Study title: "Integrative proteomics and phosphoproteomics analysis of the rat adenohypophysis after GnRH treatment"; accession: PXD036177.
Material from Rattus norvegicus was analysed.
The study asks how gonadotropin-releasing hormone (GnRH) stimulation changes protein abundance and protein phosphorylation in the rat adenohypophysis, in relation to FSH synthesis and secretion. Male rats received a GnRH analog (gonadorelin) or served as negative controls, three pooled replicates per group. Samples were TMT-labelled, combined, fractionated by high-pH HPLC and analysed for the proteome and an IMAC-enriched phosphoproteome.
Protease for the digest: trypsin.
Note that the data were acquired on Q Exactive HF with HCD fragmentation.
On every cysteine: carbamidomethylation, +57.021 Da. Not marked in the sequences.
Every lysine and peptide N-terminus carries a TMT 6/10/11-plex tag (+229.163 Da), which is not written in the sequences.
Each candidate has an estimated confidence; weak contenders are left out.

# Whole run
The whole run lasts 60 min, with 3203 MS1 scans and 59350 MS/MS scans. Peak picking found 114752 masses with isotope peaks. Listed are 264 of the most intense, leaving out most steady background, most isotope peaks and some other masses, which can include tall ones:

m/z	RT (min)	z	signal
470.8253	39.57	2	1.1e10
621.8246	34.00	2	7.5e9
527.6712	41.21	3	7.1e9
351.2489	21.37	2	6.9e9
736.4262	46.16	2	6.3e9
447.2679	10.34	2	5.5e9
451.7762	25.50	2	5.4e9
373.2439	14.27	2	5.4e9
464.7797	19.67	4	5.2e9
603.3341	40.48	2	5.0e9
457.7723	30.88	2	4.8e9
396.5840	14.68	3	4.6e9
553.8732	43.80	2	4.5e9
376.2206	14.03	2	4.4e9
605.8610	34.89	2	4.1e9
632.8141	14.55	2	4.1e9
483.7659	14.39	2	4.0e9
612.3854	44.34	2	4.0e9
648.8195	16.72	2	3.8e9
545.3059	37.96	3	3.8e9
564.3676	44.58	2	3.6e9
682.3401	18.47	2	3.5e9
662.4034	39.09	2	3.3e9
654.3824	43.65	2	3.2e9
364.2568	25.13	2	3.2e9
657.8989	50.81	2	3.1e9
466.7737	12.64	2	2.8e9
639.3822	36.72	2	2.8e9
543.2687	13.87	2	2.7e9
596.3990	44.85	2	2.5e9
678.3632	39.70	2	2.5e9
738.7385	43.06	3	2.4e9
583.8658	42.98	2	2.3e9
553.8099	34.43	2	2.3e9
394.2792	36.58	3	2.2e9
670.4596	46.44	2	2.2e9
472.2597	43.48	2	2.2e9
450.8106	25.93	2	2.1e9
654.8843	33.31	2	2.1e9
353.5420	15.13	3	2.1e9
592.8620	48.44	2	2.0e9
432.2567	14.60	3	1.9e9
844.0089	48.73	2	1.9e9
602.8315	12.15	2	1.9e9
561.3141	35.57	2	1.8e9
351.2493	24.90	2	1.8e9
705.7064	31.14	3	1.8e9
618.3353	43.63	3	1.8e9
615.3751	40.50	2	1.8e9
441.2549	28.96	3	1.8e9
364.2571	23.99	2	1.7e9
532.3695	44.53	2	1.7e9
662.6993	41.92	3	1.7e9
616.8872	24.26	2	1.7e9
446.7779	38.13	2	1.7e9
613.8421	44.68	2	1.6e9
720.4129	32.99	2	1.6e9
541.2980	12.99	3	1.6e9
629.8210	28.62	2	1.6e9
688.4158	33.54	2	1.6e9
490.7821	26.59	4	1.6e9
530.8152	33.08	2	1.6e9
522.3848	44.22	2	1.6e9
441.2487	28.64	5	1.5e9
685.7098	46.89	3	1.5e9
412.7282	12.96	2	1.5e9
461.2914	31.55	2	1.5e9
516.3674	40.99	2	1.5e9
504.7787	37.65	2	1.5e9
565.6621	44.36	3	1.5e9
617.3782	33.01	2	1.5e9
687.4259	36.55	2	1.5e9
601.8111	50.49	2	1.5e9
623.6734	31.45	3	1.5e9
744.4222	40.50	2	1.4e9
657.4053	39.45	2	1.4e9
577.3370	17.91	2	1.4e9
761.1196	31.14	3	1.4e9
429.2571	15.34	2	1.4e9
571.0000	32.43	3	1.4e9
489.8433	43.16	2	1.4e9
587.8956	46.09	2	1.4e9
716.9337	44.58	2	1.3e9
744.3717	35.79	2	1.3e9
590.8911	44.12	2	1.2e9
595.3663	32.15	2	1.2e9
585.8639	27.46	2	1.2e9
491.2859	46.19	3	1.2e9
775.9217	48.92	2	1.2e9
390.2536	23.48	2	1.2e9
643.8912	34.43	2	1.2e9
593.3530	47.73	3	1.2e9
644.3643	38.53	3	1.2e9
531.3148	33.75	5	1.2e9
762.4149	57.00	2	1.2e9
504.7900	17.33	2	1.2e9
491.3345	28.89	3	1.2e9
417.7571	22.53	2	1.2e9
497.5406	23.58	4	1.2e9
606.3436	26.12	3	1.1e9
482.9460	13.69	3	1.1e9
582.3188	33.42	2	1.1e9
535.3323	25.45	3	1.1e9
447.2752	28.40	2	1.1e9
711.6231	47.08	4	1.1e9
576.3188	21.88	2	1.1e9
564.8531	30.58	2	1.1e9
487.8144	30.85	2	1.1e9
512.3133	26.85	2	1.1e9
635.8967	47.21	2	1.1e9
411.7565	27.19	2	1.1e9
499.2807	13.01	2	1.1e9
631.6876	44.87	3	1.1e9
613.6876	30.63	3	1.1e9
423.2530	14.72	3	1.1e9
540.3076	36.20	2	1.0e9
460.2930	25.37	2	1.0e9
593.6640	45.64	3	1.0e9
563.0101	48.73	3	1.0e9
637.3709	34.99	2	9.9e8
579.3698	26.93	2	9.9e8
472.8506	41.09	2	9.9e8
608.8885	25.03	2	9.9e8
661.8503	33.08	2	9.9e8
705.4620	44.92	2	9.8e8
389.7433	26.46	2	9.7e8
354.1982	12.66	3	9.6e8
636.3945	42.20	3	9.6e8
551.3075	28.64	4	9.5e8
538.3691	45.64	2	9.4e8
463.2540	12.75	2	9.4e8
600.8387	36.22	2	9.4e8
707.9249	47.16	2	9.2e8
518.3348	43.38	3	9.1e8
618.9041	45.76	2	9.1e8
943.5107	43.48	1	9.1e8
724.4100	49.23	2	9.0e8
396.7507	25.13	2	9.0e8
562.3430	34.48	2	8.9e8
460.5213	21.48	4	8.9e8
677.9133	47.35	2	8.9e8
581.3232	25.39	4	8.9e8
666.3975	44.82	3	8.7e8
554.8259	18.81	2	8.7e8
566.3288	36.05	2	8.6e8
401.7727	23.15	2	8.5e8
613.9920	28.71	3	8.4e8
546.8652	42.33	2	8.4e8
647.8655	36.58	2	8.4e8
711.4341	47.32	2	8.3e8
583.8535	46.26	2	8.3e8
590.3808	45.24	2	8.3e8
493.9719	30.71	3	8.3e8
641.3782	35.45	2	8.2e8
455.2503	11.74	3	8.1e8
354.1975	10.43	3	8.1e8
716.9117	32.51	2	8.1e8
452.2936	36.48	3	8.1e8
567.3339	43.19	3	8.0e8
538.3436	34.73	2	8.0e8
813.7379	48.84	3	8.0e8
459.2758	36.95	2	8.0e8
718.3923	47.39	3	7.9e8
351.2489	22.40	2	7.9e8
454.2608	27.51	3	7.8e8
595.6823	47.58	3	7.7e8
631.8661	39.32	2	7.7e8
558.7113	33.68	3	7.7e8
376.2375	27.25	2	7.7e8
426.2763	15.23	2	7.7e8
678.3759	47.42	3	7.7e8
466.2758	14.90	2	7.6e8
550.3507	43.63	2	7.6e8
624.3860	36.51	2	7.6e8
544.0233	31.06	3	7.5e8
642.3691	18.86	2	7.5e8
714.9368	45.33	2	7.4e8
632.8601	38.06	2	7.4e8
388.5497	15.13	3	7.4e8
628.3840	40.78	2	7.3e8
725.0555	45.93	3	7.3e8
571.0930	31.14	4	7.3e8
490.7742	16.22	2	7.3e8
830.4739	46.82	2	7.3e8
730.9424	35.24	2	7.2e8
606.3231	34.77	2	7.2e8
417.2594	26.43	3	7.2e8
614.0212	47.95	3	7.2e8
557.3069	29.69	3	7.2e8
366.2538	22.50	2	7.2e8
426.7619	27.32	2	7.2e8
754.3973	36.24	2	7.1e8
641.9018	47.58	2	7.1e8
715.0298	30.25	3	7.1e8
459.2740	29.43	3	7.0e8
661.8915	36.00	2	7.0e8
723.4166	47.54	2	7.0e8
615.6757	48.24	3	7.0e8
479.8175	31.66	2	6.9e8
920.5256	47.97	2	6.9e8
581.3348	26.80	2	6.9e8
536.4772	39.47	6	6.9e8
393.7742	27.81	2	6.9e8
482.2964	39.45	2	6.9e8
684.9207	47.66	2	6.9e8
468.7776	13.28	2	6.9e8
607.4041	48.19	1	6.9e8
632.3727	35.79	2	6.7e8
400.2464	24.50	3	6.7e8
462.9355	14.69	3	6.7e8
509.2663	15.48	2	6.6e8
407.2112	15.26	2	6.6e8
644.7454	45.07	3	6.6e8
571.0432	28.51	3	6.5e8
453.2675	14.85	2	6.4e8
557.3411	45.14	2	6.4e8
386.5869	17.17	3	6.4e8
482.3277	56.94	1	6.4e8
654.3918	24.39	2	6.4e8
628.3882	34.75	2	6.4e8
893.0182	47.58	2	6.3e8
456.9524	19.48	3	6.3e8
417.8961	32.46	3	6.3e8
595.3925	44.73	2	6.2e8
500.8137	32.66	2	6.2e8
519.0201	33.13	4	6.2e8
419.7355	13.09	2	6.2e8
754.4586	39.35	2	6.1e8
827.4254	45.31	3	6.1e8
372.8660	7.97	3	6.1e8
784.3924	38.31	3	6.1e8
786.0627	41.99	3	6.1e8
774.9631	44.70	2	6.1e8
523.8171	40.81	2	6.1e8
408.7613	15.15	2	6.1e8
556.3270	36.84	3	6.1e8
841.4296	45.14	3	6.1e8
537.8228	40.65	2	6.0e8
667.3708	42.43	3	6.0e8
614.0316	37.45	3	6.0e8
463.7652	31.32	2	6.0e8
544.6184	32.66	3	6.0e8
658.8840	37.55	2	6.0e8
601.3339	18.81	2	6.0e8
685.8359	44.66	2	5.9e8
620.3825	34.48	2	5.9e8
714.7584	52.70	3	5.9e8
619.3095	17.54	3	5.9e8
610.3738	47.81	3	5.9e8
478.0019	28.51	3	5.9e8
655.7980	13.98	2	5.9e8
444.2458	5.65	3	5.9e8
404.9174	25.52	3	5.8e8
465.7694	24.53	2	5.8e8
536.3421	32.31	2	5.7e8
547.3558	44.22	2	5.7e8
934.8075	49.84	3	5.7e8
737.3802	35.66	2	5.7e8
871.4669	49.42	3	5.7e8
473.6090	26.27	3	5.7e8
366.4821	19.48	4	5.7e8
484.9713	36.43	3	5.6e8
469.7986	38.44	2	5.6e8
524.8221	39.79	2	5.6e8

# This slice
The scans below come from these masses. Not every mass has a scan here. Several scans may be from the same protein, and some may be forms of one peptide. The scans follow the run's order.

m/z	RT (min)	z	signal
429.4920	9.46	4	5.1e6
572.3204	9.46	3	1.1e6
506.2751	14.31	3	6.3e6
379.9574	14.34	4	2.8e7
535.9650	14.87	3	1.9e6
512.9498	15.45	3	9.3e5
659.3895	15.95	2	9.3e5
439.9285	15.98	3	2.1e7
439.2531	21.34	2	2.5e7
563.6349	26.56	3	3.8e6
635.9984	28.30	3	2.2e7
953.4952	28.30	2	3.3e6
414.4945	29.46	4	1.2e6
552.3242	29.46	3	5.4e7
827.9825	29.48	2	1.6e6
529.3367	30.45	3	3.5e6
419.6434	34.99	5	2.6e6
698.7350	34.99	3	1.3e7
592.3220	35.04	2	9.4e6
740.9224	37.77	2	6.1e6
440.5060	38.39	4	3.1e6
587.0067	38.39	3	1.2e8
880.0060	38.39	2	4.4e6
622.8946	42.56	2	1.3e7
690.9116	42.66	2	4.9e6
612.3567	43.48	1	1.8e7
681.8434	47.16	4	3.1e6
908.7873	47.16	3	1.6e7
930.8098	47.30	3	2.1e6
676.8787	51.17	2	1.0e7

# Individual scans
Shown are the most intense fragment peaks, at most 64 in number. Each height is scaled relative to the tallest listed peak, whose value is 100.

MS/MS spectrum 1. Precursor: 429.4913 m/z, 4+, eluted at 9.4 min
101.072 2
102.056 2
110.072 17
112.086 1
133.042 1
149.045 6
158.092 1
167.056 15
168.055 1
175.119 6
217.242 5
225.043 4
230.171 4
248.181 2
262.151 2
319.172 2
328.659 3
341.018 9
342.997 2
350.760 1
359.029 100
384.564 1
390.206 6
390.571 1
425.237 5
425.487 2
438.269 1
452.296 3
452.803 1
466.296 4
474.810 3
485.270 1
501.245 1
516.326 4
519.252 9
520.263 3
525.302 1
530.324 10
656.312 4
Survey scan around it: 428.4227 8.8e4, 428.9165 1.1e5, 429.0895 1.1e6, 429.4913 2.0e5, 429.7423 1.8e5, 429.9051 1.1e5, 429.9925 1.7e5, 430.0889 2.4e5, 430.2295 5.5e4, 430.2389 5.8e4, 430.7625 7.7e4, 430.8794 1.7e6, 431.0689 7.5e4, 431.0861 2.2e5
ID: KICAQHEQSR (prob. 99%)
From: Platelet-activating factor acetylhydrolase 2, cytoplasmic (Pafah2, P83006)
Peak labels:
y1	175.12
y2	262.15
y3	390.21
y4	519.25
y5	656.31
y5++	328.66
b2++	350.76
b4++	466.30
b5++	530.32
b8+++	485.27
y1-NH3	158.09
y4-H2O	501.25
precursor-NH3++++	425.24
immonium Q	101.07
immonium E	102.06
immonium H	110.07
immonium R-NH3	112.09
immonium C(cam)	133.04
cleaved tag	230.17
precursor-NH3++++ 13C	425.49

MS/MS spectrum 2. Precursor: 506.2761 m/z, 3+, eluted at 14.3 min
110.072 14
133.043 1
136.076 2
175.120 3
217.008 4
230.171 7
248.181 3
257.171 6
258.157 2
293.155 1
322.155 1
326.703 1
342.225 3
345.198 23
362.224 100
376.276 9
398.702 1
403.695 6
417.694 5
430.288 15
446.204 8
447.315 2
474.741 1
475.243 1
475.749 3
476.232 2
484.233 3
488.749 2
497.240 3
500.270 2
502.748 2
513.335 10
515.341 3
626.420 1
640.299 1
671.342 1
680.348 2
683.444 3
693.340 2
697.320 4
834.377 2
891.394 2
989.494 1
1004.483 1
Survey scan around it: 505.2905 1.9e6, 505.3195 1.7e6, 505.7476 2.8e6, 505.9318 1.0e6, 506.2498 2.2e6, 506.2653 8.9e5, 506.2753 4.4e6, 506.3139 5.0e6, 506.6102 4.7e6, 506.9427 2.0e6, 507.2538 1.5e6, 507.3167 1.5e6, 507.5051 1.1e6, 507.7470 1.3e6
ID: SYCGHGIHK (prob. 99%)
From: Methionine aminopeptidase (Metap1, D3ZE72)
Peak labels:
y1	376.28
y2	513.34
y2++	257.17
y3	626.42
y4	683.44
y4++	342.23
b3	640.30
b4	697.32
b5	834.38
b5++	417.69
b6	891.39
b6++	446.20
b7	1004.48
b7++	502.75
precursor-H2O+++	500.27
immonium H	110.07
immonium C(cam)	133.04
immonium Y	136.08
cleaved tag	230.17

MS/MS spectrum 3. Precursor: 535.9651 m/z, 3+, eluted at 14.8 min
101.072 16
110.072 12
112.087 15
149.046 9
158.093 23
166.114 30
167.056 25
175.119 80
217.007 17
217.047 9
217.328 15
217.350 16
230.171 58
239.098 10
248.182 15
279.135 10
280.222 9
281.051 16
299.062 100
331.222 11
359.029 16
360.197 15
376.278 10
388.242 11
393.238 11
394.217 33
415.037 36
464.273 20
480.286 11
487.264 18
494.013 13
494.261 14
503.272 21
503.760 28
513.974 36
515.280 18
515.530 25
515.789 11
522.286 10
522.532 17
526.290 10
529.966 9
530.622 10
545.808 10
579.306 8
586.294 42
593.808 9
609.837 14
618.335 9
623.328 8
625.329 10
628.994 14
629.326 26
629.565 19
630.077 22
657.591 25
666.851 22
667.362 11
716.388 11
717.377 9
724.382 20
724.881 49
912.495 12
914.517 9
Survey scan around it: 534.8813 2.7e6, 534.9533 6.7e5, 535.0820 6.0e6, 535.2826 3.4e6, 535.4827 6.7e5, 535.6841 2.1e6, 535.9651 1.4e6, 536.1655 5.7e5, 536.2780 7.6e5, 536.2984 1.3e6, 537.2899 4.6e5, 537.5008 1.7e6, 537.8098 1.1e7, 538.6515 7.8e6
ID: KNEEMQNVR (prob. 90%)
From: RB1-inducible coiled-coil protein 1 (Rb1cc1, D3ZHK4)
Peak labels:
y1	175.12
b4++	480.29
b5++	545.81
b6++	609.84
b7++	666.85
b8++	716.39
y1-NH3	158.09
precursor-H2O+++	529.97
immonium Q	101.07
immonium R-NH3	112.09
cleaved tag	230.17

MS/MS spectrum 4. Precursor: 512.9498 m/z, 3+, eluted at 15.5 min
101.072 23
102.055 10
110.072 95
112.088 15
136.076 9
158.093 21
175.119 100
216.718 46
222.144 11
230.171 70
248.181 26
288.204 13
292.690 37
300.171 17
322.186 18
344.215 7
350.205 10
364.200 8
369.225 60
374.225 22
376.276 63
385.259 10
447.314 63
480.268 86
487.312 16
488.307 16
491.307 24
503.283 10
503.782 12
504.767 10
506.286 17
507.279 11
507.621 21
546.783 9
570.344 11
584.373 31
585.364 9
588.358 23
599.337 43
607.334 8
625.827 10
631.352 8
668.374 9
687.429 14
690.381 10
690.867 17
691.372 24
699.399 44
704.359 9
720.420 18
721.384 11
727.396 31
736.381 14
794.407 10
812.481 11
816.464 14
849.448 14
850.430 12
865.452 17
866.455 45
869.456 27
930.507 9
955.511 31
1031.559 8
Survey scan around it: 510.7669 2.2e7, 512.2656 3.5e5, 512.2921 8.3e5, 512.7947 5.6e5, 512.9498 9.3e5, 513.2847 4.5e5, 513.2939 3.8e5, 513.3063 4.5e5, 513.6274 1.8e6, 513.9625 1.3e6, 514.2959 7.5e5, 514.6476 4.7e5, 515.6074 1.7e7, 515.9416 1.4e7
ID: GTVTVENTHPPR (prob. 99%)
From: Ubiquitin carboxyl-terminal hydrolase (Usp45, A0A0G2K4S7)
Peak labels:
y1	175.12
y3	369.23
y4	506.29
y5	607.33
y6	721.38
y7	850.43
y11++	625.83
b3	487.31
b4	588.36
b5	687.43
b6	816.46
b7	930.51
b8	1031.56
y1-NH3	158.09
y6-NH3	704.36
b4-H2O	570.34
precursor-NH3+++	507.28
immonium E	102.06
immonium H	110.07
immonium R-NH3	112.09
cleaved tag	230.17
Probable second peptide in the scan: GSPQQIDHAK, charge 3, m/z 513.63; its peaks: b2 374.23, y1 376.28, y2 447.31, y3 584.37, b4 599.34, y4 699.40, b5 727.40, y5 812.48, b7 955.51

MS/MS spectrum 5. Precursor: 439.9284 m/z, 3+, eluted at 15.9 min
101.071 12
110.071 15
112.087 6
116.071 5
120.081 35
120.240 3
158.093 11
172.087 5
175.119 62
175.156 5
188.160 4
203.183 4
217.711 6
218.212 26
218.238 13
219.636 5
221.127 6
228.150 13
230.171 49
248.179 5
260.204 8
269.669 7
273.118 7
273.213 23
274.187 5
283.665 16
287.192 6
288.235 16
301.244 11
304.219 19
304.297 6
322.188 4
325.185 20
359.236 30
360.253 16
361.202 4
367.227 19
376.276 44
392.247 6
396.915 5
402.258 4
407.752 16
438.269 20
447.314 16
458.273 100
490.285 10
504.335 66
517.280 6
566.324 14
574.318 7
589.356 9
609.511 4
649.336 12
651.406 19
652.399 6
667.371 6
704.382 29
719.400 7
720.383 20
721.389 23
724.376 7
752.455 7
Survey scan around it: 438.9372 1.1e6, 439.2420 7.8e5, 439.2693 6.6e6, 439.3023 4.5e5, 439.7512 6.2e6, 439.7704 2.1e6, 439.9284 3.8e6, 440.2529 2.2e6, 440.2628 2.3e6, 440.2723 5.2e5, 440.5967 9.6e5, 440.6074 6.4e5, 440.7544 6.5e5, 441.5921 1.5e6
ID: HAQTFGAK (prob. 99%)
From: SKI2 subunit of superkiller complex (Skic2, A0ABK0KVJ4)
Peak labels:
y1	376.28
y2	447.31
y3	504.34
y4	651.41
y5	752.46
b1	367.23
b2	438.27
b2++	219.64
b3	566.32
b3++	283.67
b4	667.37
b4-H2O++	325.19
immonium Q	101.07
immonium H	110.07
immonium F	120.08
cleaved tag	230.17

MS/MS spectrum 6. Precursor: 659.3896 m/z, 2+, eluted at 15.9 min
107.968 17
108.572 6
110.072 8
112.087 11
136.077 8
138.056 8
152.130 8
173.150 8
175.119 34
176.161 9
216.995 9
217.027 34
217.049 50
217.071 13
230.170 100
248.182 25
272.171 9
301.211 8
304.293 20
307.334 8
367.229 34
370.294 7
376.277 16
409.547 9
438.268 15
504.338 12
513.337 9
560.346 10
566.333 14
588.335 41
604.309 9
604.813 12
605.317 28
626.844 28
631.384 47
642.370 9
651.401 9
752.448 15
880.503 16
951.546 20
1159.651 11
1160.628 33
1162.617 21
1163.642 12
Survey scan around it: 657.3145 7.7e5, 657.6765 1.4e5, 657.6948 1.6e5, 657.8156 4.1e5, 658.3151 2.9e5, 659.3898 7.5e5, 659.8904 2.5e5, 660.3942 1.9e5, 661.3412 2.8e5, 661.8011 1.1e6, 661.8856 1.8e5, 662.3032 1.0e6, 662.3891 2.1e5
The same neutral mass as scan 5, at another charge and at about the same time. Shared peaks include that scan's b1, b2, b3, y1, y3, y4 and y5.
ID: HAQTFGAK (prob. 99%)
From: SKI2 subunit of superkiller complex (Skic2, A0ABK0KVJ4)
Peak labels:
y1	376.28
y3	504.34
y4	651.40
y5	752.45
y6	880.50
y7	951.55
b1	367.23
b2	438.27
b3	566.33
immonium H	110.07
cleaved tag	230.17

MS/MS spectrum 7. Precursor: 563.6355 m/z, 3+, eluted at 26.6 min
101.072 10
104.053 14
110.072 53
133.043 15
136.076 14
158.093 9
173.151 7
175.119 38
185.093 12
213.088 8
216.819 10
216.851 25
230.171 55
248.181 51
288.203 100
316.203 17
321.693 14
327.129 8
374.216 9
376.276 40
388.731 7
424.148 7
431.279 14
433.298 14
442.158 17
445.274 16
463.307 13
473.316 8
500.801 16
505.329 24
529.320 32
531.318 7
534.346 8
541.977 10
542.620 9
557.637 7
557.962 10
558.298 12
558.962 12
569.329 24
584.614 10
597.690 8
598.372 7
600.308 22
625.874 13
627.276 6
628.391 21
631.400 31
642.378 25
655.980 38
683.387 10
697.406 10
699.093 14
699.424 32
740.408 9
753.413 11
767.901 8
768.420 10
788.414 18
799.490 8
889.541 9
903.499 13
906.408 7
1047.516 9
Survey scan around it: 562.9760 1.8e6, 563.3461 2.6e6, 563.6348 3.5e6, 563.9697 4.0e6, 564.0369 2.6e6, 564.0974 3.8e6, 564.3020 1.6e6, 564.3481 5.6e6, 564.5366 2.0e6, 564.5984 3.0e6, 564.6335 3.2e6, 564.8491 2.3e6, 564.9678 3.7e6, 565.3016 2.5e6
ID: DAIVCMQHEK (prob. 95%)
From: RB1-inducible coiled-coil protein 1 (Rb1cc1, D3ZHK4)
Peak labels:
y1	376.28
y3	642.38
y3++	321.69
b3	529.32
b4	628.39
b5	788.41
b7	1047.52
y4-NH3	753.41
precursor-H2O+++	557.64
precursor-NH3+++	557.96
immonium Q	101.07
immonium M	104.05
immonium H	110.07
immonium C(cam)	133.04
cleaved tag	230.17
precursor-NH3+++ 13C	558.30

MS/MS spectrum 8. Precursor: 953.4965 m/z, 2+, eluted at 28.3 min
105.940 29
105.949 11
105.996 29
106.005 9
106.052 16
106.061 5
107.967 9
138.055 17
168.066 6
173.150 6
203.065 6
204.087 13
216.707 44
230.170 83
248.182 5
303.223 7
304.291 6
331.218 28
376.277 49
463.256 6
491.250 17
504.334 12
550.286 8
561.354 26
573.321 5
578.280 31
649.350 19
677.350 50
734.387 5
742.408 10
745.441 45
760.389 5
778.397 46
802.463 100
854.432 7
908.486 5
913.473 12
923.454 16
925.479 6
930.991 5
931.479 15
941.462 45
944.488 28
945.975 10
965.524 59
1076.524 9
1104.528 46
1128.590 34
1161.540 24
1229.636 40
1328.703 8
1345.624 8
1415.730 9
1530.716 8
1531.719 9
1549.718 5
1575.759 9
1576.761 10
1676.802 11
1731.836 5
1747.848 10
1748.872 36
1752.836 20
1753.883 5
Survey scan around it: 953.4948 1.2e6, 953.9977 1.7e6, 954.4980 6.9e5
ID: TCSVTYYGPSGQK (prob. 99%)
From: CD166 antigen (Alcam, O35112)
Peak labels:
y1	376.28
y2	504.33
y3	561.35
y5	745.44
y6	802.46
y7	965.52
y8	1128.59
y9	1229.64
y10	1328.70
y11	1415.73
y12	1575.76
b1	331.22
b2	491.25
b3	578.28
b4	677.35
b5	778.40
b6	941.46
b7	1104.53
b8	1161.54
b10	1345.62
b12	1530.72
b5-H2O	760.39
b6-H2O	923.45
a1	303.22
a2	463.26
a3	550.29
a4	649.35
a7	1076.52
precursor-H2O++	944.49
cleaved tag	230.17
b12 13C	1531.72
y12 13C	1576.76

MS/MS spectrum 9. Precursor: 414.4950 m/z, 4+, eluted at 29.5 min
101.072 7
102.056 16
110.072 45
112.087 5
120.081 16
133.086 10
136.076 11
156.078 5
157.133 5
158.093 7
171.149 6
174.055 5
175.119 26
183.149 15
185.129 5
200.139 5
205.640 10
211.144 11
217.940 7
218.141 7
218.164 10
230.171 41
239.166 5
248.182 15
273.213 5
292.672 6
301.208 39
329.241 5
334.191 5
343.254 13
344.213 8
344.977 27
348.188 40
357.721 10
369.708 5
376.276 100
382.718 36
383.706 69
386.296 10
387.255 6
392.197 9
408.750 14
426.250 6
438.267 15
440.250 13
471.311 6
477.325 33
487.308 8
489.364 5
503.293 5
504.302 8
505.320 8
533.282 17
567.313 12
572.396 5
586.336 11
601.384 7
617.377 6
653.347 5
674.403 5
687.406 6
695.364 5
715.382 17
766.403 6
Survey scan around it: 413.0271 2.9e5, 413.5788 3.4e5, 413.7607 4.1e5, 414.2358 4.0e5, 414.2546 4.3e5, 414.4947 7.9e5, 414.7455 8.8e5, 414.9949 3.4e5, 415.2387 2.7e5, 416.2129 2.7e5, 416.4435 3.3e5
ID: AHEQALADLTK (prob. 99%)
From: SKI2 subunit of superkiller complex (Skic2, A0ABK0KVJ4)
Peak labels:
y1	376.28
y2	477.33
y2++	239.17
b1	301.21
b2	438.27
b3	567.31
b4	695.36
b4++	348.19
b5	766.40
b5++	383.71
b6++	440.25
b8++	533.28
y3-H2O	572.40
y4-H2O++	344.21
a1	273.21
int AL-CO	157.13
int AL	185.13
immonium Q	101.07
immonium E	102.06
immonium H	110.07
cleaved tag	230.17

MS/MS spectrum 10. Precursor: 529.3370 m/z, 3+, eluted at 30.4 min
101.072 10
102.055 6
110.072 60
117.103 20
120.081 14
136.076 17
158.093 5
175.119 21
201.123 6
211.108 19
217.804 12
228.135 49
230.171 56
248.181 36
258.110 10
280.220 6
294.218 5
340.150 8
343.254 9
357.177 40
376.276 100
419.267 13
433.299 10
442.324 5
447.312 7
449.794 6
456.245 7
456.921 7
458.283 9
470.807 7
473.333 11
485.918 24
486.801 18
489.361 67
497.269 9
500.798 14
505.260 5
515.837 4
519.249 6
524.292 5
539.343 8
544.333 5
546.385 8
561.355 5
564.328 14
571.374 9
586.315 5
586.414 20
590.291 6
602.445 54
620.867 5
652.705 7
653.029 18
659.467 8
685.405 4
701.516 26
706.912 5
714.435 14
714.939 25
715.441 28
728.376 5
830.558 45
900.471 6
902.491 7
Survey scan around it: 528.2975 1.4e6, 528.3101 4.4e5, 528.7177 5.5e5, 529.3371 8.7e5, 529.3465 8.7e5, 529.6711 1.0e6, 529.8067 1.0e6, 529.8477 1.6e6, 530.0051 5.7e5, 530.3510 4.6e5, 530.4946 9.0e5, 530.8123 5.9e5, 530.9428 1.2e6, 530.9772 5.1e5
ID: KYSYPLK (prob. 99%)
From: Son of sevenless homolog 1 (Drosophila) (Sos1, A6H9Q3)
Peak labels:
y1	376.28
y2	489.36
y3	586.41
b1++	294.22
b3++	419.27
b4++	500.80
immonium Y	136.08
cleaved tag	230.17

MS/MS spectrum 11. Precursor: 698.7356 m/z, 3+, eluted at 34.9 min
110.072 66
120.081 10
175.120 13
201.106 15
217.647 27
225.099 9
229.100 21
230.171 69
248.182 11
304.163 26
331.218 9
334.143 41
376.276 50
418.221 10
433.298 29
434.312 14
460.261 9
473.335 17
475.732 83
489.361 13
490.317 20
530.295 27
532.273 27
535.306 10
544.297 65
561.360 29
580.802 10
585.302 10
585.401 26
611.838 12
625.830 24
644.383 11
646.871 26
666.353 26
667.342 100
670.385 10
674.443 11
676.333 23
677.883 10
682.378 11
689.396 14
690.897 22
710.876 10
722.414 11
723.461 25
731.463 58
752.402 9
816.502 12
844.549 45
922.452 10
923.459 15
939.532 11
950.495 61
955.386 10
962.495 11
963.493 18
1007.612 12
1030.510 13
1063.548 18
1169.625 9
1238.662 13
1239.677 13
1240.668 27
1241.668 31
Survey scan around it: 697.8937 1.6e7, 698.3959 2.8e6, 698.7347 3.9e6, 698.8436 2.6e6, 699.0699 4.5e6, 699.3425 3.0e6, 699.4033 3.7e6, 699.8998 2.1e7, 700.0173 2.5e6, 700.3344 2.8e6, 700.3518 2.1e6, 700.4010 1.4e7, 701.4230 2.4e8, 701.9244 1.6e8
ID: HQVQIDHYLGLANK (prob. 99%)
From: Reticulon-4 (Rtn4, Q9JK11)
Peak labels:
y1	376.28
y2	490.32
y3	561.36
y4	674.44
y5	731.46
y6	844.55
y7	1007.61
b4	722.41
b7++	544.30
b8++	625.83
b9++	682.38
b10++	710.88
y10-H2O++	677.88
immonium H	110.07
cleaved tag	230.17

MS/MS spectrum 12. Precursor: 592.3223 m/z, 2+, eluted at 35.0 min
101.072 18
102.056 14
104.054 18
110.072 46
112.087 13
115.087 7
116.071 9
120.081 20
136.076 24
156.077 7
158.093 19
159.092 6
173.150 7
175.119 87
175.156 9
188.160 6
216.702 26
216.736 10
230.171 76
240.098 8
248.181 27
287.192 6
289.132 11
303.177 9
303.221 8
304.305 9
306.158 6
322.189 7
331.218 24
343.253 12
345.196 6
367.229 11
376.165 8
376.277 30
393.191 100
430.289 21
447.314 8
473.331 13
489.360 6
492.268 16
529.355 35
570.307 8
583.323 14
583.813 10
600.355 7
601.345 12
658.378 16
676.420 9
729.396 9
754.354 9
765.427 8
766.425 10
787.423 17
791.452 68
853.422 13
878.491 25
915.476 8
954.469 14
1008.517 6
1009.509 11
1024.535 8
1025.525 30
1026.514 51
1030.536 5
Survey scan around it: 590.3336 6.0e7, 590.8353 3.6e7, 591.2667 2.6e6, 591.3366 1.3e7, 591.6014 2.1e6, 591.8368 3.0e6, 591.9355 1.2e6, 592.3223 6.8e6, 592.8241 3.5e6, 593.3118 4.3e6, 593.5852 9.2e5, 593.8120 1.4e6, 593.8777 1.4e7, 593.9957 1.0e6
ID: TVVFDSMR (prob. 99%)
From: SKI2 subunit of superkiller complex (Skic2, A0ABK0KVJ4)
Peak labels:
y1	175.12
y2	306.16
y3	393.19
y6	754.35
y7	853.42
b1	331.22
b2	430.29
b3	529.36
b4	676.42
b5	791.45
b6	878.49
b7	1009.51
y1-NH3	158.09
y2-NH3	289.13
y3-NH3	376.17
a1	303.22
precursor-H2O++	583.32
precursor-NH3++	583.81
immonium M	104.05
immonium R-NH3	112.09
immonium F	120.08
cleaved tag	230.17

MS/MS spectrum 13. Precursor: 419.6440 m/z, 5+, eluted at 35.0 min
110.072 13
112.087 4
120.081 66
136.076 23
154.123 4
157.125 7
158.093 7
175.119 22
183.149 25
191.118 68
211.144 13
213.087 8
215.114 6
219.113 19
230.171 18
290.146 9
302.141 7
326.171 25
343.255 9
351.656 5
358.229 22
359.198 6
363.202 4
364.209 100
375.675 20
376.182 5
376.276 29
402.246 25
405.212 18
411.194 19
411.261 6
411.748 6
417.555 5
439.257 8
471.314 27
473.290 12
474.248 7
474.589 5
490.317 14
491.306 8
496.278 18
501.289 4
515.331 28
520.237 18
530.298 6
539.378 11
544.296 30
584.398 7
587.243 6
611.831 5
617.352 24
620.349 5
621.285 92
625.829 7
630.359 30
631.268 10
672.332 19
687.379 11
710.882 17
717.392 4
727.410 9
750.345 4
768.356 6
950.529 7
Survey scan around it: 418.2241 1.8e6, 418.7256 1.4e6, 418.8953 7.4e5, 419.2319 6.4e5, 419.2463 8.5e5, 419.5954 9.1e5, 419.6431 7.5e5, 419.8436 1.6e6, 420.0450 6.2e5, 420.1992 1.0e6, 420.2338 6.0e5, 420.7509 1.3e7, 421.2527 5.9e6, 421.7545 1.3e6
Same neutral mass as scan 11, at another charge and at about the same time. Shared peaks include scan 11's b7++, b8++, b10++, y1 and y2.
ID: HQVQIDHYLGLANK (prob. 99%)
From: Reticulon-4 (Rtn4, Q9JK11)
Peak labels:
y1	376.28
y2	490.32
y9++	630.36
b6	950.53
b7++	544.30
b7+++	363.20
b8++	625.83
b8+++	417.56
b10++	710.88
y2-NH3	473.29
immonium H	110.07
immonium Y	136.08
cleaved tag	230.17

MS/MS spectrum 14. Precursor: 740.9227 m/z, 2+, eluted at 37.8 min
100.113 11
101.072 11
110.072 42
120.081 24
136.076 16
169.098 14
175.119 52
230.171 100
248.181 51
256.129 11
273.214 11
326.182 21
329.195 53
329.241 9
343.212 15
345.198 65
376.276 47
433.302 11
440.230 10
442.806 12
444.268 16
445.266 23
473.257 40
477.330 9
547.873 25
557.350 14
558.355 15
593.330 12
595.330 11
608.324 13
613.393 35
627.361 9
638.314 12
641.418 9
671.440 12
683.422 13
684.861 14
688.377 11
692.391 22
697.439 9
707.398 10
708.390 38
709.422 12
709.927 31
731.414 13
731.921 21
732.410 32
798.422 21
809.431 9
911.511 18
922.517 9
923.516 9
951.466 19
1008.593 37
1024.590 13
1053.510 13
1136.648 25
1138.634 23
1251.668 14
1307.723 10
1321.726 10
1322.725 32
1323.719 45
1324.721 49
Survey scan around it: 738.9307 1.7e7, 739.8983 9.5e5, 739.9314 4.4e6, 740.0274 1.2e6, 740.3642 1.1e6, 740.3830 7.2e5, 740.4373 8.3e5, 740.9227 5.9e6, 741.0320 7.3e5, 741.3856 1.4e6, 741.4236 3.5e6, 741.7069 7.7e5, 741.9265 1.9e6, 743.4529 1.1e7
ID: DQPVELLNPAR (prob. 99%)
From: Histone deacetylase 4 (Hdac4, Q99P99)
Peak labels:
y1	175.12
y3	343.21
y6	683.42
y9	1008.59
y10	1136.65
b1	345.20
b2	473.26
b5	798.42
b6	911.51
b7	1024.59
b8	1138.63
y3-NH3	326.18
y4-NH3	440.23
a2	445.27
precursor-H2O++	731.92
precursor-NH3++	732.41
immonium Q	101.07
cleaved tag	230.17

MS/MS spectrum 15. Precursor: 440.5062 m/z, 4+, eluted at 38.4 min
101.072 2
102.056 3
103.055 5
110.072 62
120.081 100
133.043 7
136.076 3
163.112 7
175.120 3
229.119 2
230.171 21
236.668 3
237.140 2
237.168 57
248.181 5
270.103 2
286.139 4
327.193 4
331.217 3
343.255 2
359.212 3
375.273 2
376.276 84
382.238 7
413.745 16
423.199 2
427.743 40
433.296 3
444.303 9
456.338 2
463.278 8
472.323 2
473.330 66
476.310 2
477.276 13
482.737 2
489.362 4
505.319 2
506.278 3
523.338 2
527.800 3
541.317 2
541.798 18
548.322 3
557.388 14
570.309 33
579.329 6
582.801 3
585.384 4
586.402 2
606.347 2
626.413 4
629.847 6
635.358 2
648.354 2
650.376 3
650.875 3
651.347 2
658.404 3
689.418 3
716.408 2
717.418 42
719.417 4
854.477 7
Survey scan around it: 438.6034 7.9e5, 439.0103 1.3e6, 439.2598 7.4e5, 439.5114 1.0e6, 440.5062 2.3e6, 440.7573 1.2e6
ID: TIICHVEGFPK (prob. 99%)
From: CD166 antigen (Alcam, O35112)
Peak labels:
y1	376.28
y2	473.33
y2++	237.17
b1	331.22
b2	444.30
b3	557.39
b4	717.42
b5	854.48
b5++	427.74
b6++	477.28
b7++	541.80
b8++	570.31
int VE	229.12
int VEG	286.14
int HVEG	423.20
immonium E	102.06
immonium H	110.07
immonium F	120.08
immonium C(cam)	133.04
cleaved tag	230.17

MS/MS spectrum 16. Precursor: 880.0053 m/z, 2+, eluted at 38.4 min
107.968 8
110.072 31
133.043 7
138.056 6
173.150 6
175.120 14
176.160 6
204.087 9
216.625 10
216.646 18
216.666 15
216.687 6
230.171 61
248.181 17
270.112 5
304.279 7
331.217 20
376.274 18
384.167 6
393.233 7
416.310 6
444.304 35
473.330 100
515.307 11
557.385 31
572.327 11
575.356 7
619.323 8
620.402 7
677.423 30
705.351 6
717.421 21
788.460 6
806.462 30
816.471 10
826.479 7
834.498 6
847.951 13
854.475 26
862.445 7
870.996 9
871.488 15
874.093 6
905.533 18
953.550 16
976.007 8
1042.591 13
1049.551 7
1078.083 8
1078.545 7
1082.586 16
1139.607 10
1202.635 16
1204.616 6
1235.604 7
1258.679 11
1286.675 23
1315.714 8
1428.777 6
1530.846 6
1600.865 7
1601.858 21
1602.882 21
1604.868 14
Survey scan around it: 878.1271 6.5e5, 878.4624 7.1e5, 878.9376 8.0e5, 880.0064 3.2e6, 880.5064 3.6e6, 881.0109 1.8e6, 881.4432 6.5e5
Same neutral mass as scan 15, at another charge and at about the same time. Shared peaks include that scan's b1, b2, b3, b4, b5, y1 and y2.
ID: TIICHVEGFPK (prob. 99%)
From: CD166 antigen (Alcam, O35112)
Peak labels:
y1	376.27
y2	473.33
y3	620.40
y4	677.42
y5	806.46
y6	905.53
y7	1042.59
y8	1202.64
y9	1315.71
y10	1428.78
b1	331.22
b2	444.30
b3	557.39
b4	717.42
b5	854.48
b6	953.55
b7	1082.59
b8	1139.61
b9	1286.68
y5-H2O	788.46
a2	416.31
a5	826.48
a9	1258.68
precursor-H2O++	871.00
precursor-NH3++	871.49
immonium H	110.07
immonium C(cam)	133.04
cleaved tag	230.17

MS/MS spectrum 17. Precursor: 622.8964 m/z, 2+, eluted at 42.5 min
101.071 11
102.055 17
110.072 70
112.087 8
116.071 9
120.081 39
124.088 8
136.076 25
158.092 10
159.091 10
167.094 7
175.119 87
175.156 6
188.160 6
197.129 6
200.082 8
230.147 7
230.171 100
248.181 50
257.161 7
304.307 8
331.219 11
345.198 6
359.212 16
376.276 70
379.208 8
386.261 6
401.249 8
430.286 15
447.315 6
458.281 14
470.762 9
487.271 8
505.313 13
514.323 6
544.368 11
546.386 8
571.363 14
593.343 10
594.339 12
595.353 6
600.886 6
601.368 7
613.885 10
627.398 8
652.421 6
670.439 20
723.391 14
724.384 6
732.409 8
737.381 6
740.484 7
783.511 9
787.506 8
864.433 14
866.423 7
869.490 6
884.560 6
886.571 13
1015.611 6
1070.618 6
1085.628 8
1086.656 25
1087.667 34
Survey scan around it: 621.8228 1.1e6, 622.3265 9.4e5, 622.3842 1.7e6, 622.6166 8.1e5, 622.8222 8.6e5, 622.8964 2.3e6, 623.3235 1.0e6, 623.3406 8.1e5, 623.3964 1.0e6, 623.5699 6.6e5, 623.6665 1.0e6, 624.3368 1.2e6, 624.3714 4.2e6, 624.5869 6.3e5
ID: EVLVLTSVR (prob. 99%)
From: Phosducin-like protein (Pdcl, Q63737)
Peak labels:
y1	175.12
y7	787.51
y8	886.57
b1	359.21
b2	458.28
b3	571.36
b4	670.44
b5	783.51
b6	884.56
y1-NH3	158.09
y2-NH3	257.16
b4-H2O	652.42
a1	331.22
a2	430.29
precursor-H2O++	613.89
immonium E	102.06
immonium R-NH3	112.09
cleaved tag	230.17

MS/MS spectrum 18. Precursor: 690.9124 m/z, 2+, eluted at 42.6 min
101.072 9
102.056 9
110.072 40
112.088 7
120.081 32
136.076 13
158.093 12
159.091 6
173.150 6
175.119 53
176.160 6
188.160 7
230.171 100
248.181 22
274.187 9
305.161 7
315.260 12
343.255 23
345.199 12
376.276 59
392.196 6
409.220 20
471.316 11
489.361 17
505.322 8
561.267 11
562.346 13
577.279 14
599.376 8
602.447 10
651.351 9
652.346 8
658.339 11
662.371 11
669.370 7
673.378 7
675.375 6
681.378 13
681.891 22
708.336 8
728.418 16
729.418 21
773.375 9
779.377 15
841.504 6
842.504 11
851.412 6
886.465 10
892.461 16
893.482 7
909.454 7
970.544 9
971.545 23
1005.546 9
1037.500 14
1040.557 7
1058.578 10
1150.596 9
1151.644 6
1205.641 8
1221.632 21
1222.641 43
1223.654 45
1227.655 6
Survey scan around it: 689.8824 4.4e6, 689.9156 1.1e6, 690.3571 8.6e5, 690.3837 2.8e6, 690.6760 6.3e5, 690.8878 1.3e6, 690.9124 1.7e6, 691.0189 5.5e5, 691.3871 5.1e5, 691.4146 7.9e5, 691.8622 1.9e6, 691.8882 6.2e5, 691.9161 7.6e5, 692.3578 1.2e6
ID: DSEFAIIK (prob. 99%)
From: RB1-inducible coiled-coil protein 1 (Rb1cc1, D3ZHK4)
Peak labels:
y1	376.28
y2	489.36
y3	602.45
b1	345.20
b3	561.27
b4	708.34
b5	779.38
b6	892.46
b7	1005.55
immonium E	102.06
immonium F	120.08
cleaved tag	230.17
Probable second peptide in the scan: LQQELESFR, charge 2, m/z 689.88; its peaks: y1 175.12, y3 409.22, b2 471.32, b3 599.38, y5 651.35, b4 728.42, b5 841.50, b6 970.54

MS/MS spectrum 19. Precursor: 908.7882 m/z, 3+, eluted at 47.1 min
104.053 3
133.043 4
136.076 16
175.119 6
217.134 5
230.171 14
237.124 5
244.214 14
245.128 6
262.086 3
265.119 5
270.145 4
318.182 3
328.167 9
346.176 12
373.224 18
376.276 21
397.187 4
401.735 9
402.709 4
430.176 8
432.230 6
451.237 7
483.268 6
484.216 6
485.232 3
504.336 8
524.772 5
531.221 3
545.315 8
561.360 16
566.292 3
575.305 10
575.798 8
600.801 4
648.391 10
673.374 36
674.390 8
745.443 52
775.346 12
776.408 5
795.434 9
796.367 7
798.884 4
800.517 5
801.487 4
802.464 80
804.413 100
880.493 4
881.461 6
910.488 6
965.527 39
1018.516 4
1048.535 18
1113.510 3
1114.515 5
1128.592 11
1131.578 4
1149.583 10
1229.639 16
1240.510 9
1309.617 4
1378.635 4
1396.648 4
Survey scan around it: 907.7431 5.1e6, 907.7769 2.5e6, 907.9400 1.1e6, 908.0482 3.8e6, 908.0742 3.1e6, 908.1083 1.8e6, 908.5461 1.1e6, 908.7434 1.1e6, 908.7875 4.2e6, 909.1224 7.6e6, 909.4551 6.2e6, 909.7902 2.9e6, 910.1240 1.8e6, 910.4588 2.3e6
Against scan 8, this peptide measures about 818.36 Da heavier. The peaks in common include that scan's y1, y2, y3, y5, y6, y7, y8 and y9. Moved by the same mass: scan 8's b1 to 1149.58 (b8 here), b2 to 1309.62 (b9 here), b3 to 1396.65 (b10 here).
ID: SDIQMPFTCSVTYYGPSGQK (prob. 99%)
From: CD166 antigen (Alcam, O35112)
Peak labels:
y1	376.28
y2	504.34
y3	561.36
y4	648.39
y5	745.44
y5++	373.22
y6	802.46
y6++	401.74
y7	965.53
y7++	483.27
y8	1128.59
y9	1229.64
b2	432.23
b3	545.32
b4	673.37
b5	804.41
b7	1048.54
b8	1149.58
b9	1309.62
b10	1396.65
b8-H2O	1131.58
b10-H2O	1378.64
int PF-CO	217.13
int TY-CO	237.12
int PF	245.13
int TC	262.09
int TY	265.12
int PFT-H2O	328.17
int PFT	346.18
immonium M	104.05
immonium C(cam)	133.04
immonium Y	136.08
cleaved tag	230.17

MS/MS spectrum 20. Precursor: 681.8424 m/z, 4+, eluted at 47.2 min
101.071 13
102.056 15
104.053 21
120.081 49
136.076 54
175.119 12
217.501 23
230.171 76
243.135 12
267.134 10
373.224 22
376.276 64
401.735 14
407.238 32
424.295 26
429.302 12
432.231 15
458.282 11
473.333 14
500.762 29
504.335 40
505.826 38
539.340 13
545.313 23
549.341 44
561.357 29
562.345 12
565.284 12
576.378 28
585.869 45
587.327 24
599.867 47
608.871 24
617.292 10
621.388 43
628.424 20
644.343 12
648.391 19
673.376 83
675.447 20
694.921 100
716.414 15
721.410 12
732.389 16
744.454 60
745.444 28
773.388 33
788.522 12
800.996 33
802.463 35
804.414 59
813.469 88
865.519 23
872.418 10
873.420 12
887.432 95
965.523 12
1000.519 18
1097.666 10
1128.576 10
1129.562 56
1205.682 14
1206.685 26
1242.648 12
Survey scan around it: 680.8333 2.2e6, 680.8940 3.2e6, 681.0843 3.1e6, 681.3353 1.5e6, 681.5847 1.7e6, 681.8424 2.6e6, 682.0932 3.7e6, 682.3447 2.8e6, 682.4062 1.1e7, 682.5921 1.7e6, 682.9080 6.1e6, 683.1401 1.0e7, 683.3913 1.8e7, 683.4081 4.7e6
Same neutral mass as scan 19, at another charge and at about the same time. Recurring here: that scan's y2, y3, y4, y5, y5++, y6, y6++ and y7.
ID: SDIQMPFTCSVTYYGPSGQK (prob. 99%)
From: CD166 antigen (Alcam, O35112)
Peak labels:
y1	376.28
y2	504.34
y3	561.36
y4	648.39
y5	745.44
y5++	373.22
y6	802.46
y6++	401.74
y7	965.52
b2	432.23
b3	545.31
b4	673.38
b5	804.41
immonium Q	101.07
immonium M	104.05
immonium F	120.08
immonium Y	136.08
cleaved tag	230.17

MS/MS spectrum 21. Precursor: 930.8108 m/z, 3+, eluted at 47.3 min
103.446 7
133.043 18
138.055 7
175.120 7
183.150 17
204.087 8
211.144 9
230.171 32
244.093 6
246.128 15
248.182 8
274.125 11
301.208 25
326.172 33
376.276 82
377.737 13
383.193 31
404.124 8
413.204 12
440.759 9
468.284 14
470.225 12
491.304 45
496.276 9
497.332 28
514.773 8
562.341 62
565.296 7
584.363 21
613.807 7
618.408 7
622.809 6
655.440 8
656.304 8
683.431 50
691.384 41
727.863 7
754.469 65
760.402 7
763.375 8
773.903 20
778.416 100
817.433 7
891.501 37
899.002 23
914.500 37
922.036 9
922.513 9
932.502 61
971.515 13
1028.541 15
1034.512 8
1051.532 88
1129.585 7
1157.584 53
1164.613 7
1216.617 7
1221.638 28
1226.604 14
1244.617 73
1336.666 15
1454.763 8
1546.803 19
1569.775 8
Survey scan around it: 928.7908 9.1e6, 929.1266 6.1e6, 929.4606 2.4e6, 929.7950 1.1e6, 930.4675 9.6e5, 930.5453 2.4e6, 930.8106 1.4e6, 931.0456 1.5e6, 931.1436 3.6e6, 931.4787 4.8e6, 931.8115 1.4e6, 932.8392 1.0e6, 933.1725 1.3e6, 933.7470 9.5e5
ID: APVSVACGGESPLDGICLSEADK (prob. 99%)
From: Transforming, acidic coiled-coil containing protein 1 (Tacc1, A0ABK0LGK2)
Peak labels:
y1	376.28
y2	491.30
y3	562.34
y4	691.38
y5	778.42
y6	891.50
y7	1051.53
y8	1164.61
y9	1221.64
y10	1336.67
y12	1546.80
y12++	773.90
b1	301.21
b3	497.33
b4	584.36
b5	683.43
b6	754.47
b7	914.50
b8	971.52
b9	1028.54
b10	1157.58
b11	1244.62
b13	1454.76
b14	1569.78
y5-H2O	760.40
y7-NH3	1034.51
b11-H2O	1226.60
a5	655.44
a10	1129.59
a11	1216.62
int PL-CO	183.15
int PL	211.14
int GGE	244.09
int IC-CO	246.13
int IC	274.13
int PLD	326.17
int PLDG	383.19
int CGGE	404.12
int SPLD	413.20
int PLDGI	496.28
int PLDGIC	656.30
immonium C(cam)	133.04
cleaved tag	230.17

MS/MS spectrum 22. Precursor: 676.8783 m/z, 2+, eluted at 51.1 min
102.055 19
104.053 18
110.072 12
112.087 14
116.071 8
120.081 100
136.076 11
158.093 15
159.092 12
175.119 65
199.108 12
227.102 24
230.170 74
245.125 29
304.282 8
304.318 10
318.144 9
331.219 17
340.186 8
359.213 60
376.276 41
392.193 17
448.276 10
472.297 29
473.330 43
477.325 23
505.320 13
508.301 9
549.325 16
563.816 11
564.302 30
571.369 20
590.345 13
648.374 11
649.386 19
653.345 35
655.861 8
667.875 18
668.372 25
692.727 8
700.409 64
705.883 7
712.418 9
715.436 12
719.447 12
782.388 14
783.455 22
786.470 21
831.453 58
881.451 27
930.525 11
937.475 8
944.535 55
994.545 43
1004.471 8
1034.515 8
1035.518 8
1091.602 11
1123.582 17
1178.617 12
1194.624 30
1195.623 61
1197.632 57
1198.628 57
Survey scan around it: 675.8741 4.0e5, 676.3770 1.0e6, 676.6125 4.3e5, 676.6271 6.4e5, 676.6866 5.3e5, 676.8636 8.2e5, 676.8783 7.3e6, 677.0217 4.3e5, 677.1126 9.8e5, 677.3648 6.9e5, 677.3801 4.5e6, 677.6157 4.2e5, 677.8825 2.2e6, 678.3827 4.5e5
ID: EIVEMLFSR (prob. 99%)
From: SKI2 subunit of superkiller complex (Skic2, A0ABK0KVJ4)
Peak labels:
y1	175.12
y5	653.35
y6	782.39
y7	881.45
y8	994.55
b1	359.21
b2	472.30
b3	571.37
b4	700.41
b5	831.45
b6	944.54
b7	1091.60
y1-NH3	158.09
y2-NH3	245.13
y3-NH3	392.19
a1	331.22
precursor-H2O++	667.88
immonium E	102.06
immonium M	104.05
immonium R-NH3	112.09
immonium F	120.08
cleaved tag	230.17
precursor-H2O++ 13C	668.37

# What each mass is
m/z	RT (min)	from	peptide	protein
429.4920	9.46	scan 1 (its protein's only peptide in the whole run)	KICAQHEQSR	Pafah2 (rests on one peptide)
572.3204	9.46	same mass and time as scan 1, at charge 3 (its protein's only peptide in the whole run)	KICAQHEQSR	Pafah2 (rests on one peptide)
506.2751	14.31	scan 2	SYCGHGIHK	Metap1
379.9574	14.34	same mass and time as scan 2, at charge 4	SYCGHGIHK	Metap1
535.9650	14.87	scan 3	KNEEMQNVR	Rb1cc1
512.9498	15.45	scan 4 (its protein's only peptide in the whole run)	GTVTVENTHPPR	Usp45 (rests on one peptide)
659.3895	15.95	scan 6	HAQTFGAK	Skic2
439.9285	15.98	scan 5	HAQTFGAK	Skic2
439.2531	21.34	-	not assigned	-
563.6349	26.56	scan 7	DAIVCMQHEK	Rb1cc1
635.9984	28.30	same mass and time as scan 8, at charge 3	TCSVTYYGPSGQK	Alcam
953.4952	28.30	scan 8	TCSVTYYGPSGQK	Alcam
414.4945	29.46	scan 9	AHEQALADLTK	Skic2
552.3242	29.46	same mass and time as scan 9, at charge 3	AHEQALADLTK	Skic2
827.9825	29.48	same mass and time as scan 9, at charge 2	AHEQALADLTK	Skic2
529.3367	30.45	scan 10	KYSYPLK	Sos1
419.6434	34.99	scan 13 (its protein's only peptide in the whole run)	HQVQIDHYLGLANK	Rtn4 (rests on one peptide)
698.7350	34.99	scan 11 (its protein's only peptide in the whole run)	HQVQIDHYLGLANK	Rtn4 (rests on one peptide)
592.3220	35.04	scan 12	TVVFDSMR	Skic2
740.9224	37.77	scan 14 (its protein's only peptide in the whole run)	DQPVELLNPAR	Hdac4 (rests on one peptide)
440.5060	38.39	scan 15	TIICHVEGFPK	Alcam
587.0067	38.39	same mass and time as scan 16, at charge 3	TIICHVEGFPK	Alcam
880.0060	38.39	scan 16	TIICHVEGFPK	Alcam
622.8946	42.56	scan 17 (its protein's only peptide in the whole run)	EVLVLTSVR	Pdcl (rests on one peptide)
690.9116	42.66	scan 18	DSEFAIIK	Rb1cc1
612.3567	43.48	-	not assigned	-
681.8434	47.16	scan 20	SDIQMPFTCSVTYYGPSGQK	Alcam
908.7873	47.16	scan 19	SDIQMPFTCSVTYYGPSGQK	Alcam
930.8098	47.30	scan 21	APVSVACGGESPLDGICLSEADK	Tacc1
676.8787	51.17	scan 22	EIVEMLFSR	Skic2

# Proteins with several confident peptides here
- Scans 3, 7 and 18: 3 peptides of RB1-inducible coiled-coil protein 1 (Rb1cc1, D3ZHK4). These scans cover residues 909-916, 920-929 and 1309-1317 of its 1588 residues.
- Scans 5, 6, 9, 12 and 22: 4 peptides of SKI2 subunit of superkiller complex (Skic2, A0ABK0KVJ4). These scans cover residues 529-536, 642-650, 672-679 and 778-788 of its 1244 residues.
- Scans 8, 15, 16, 19 and 20: 3 peptides of CD166 antigen (Alcam, O35112). These scans cover residues 212-231 and 432-442 of its 583 residues.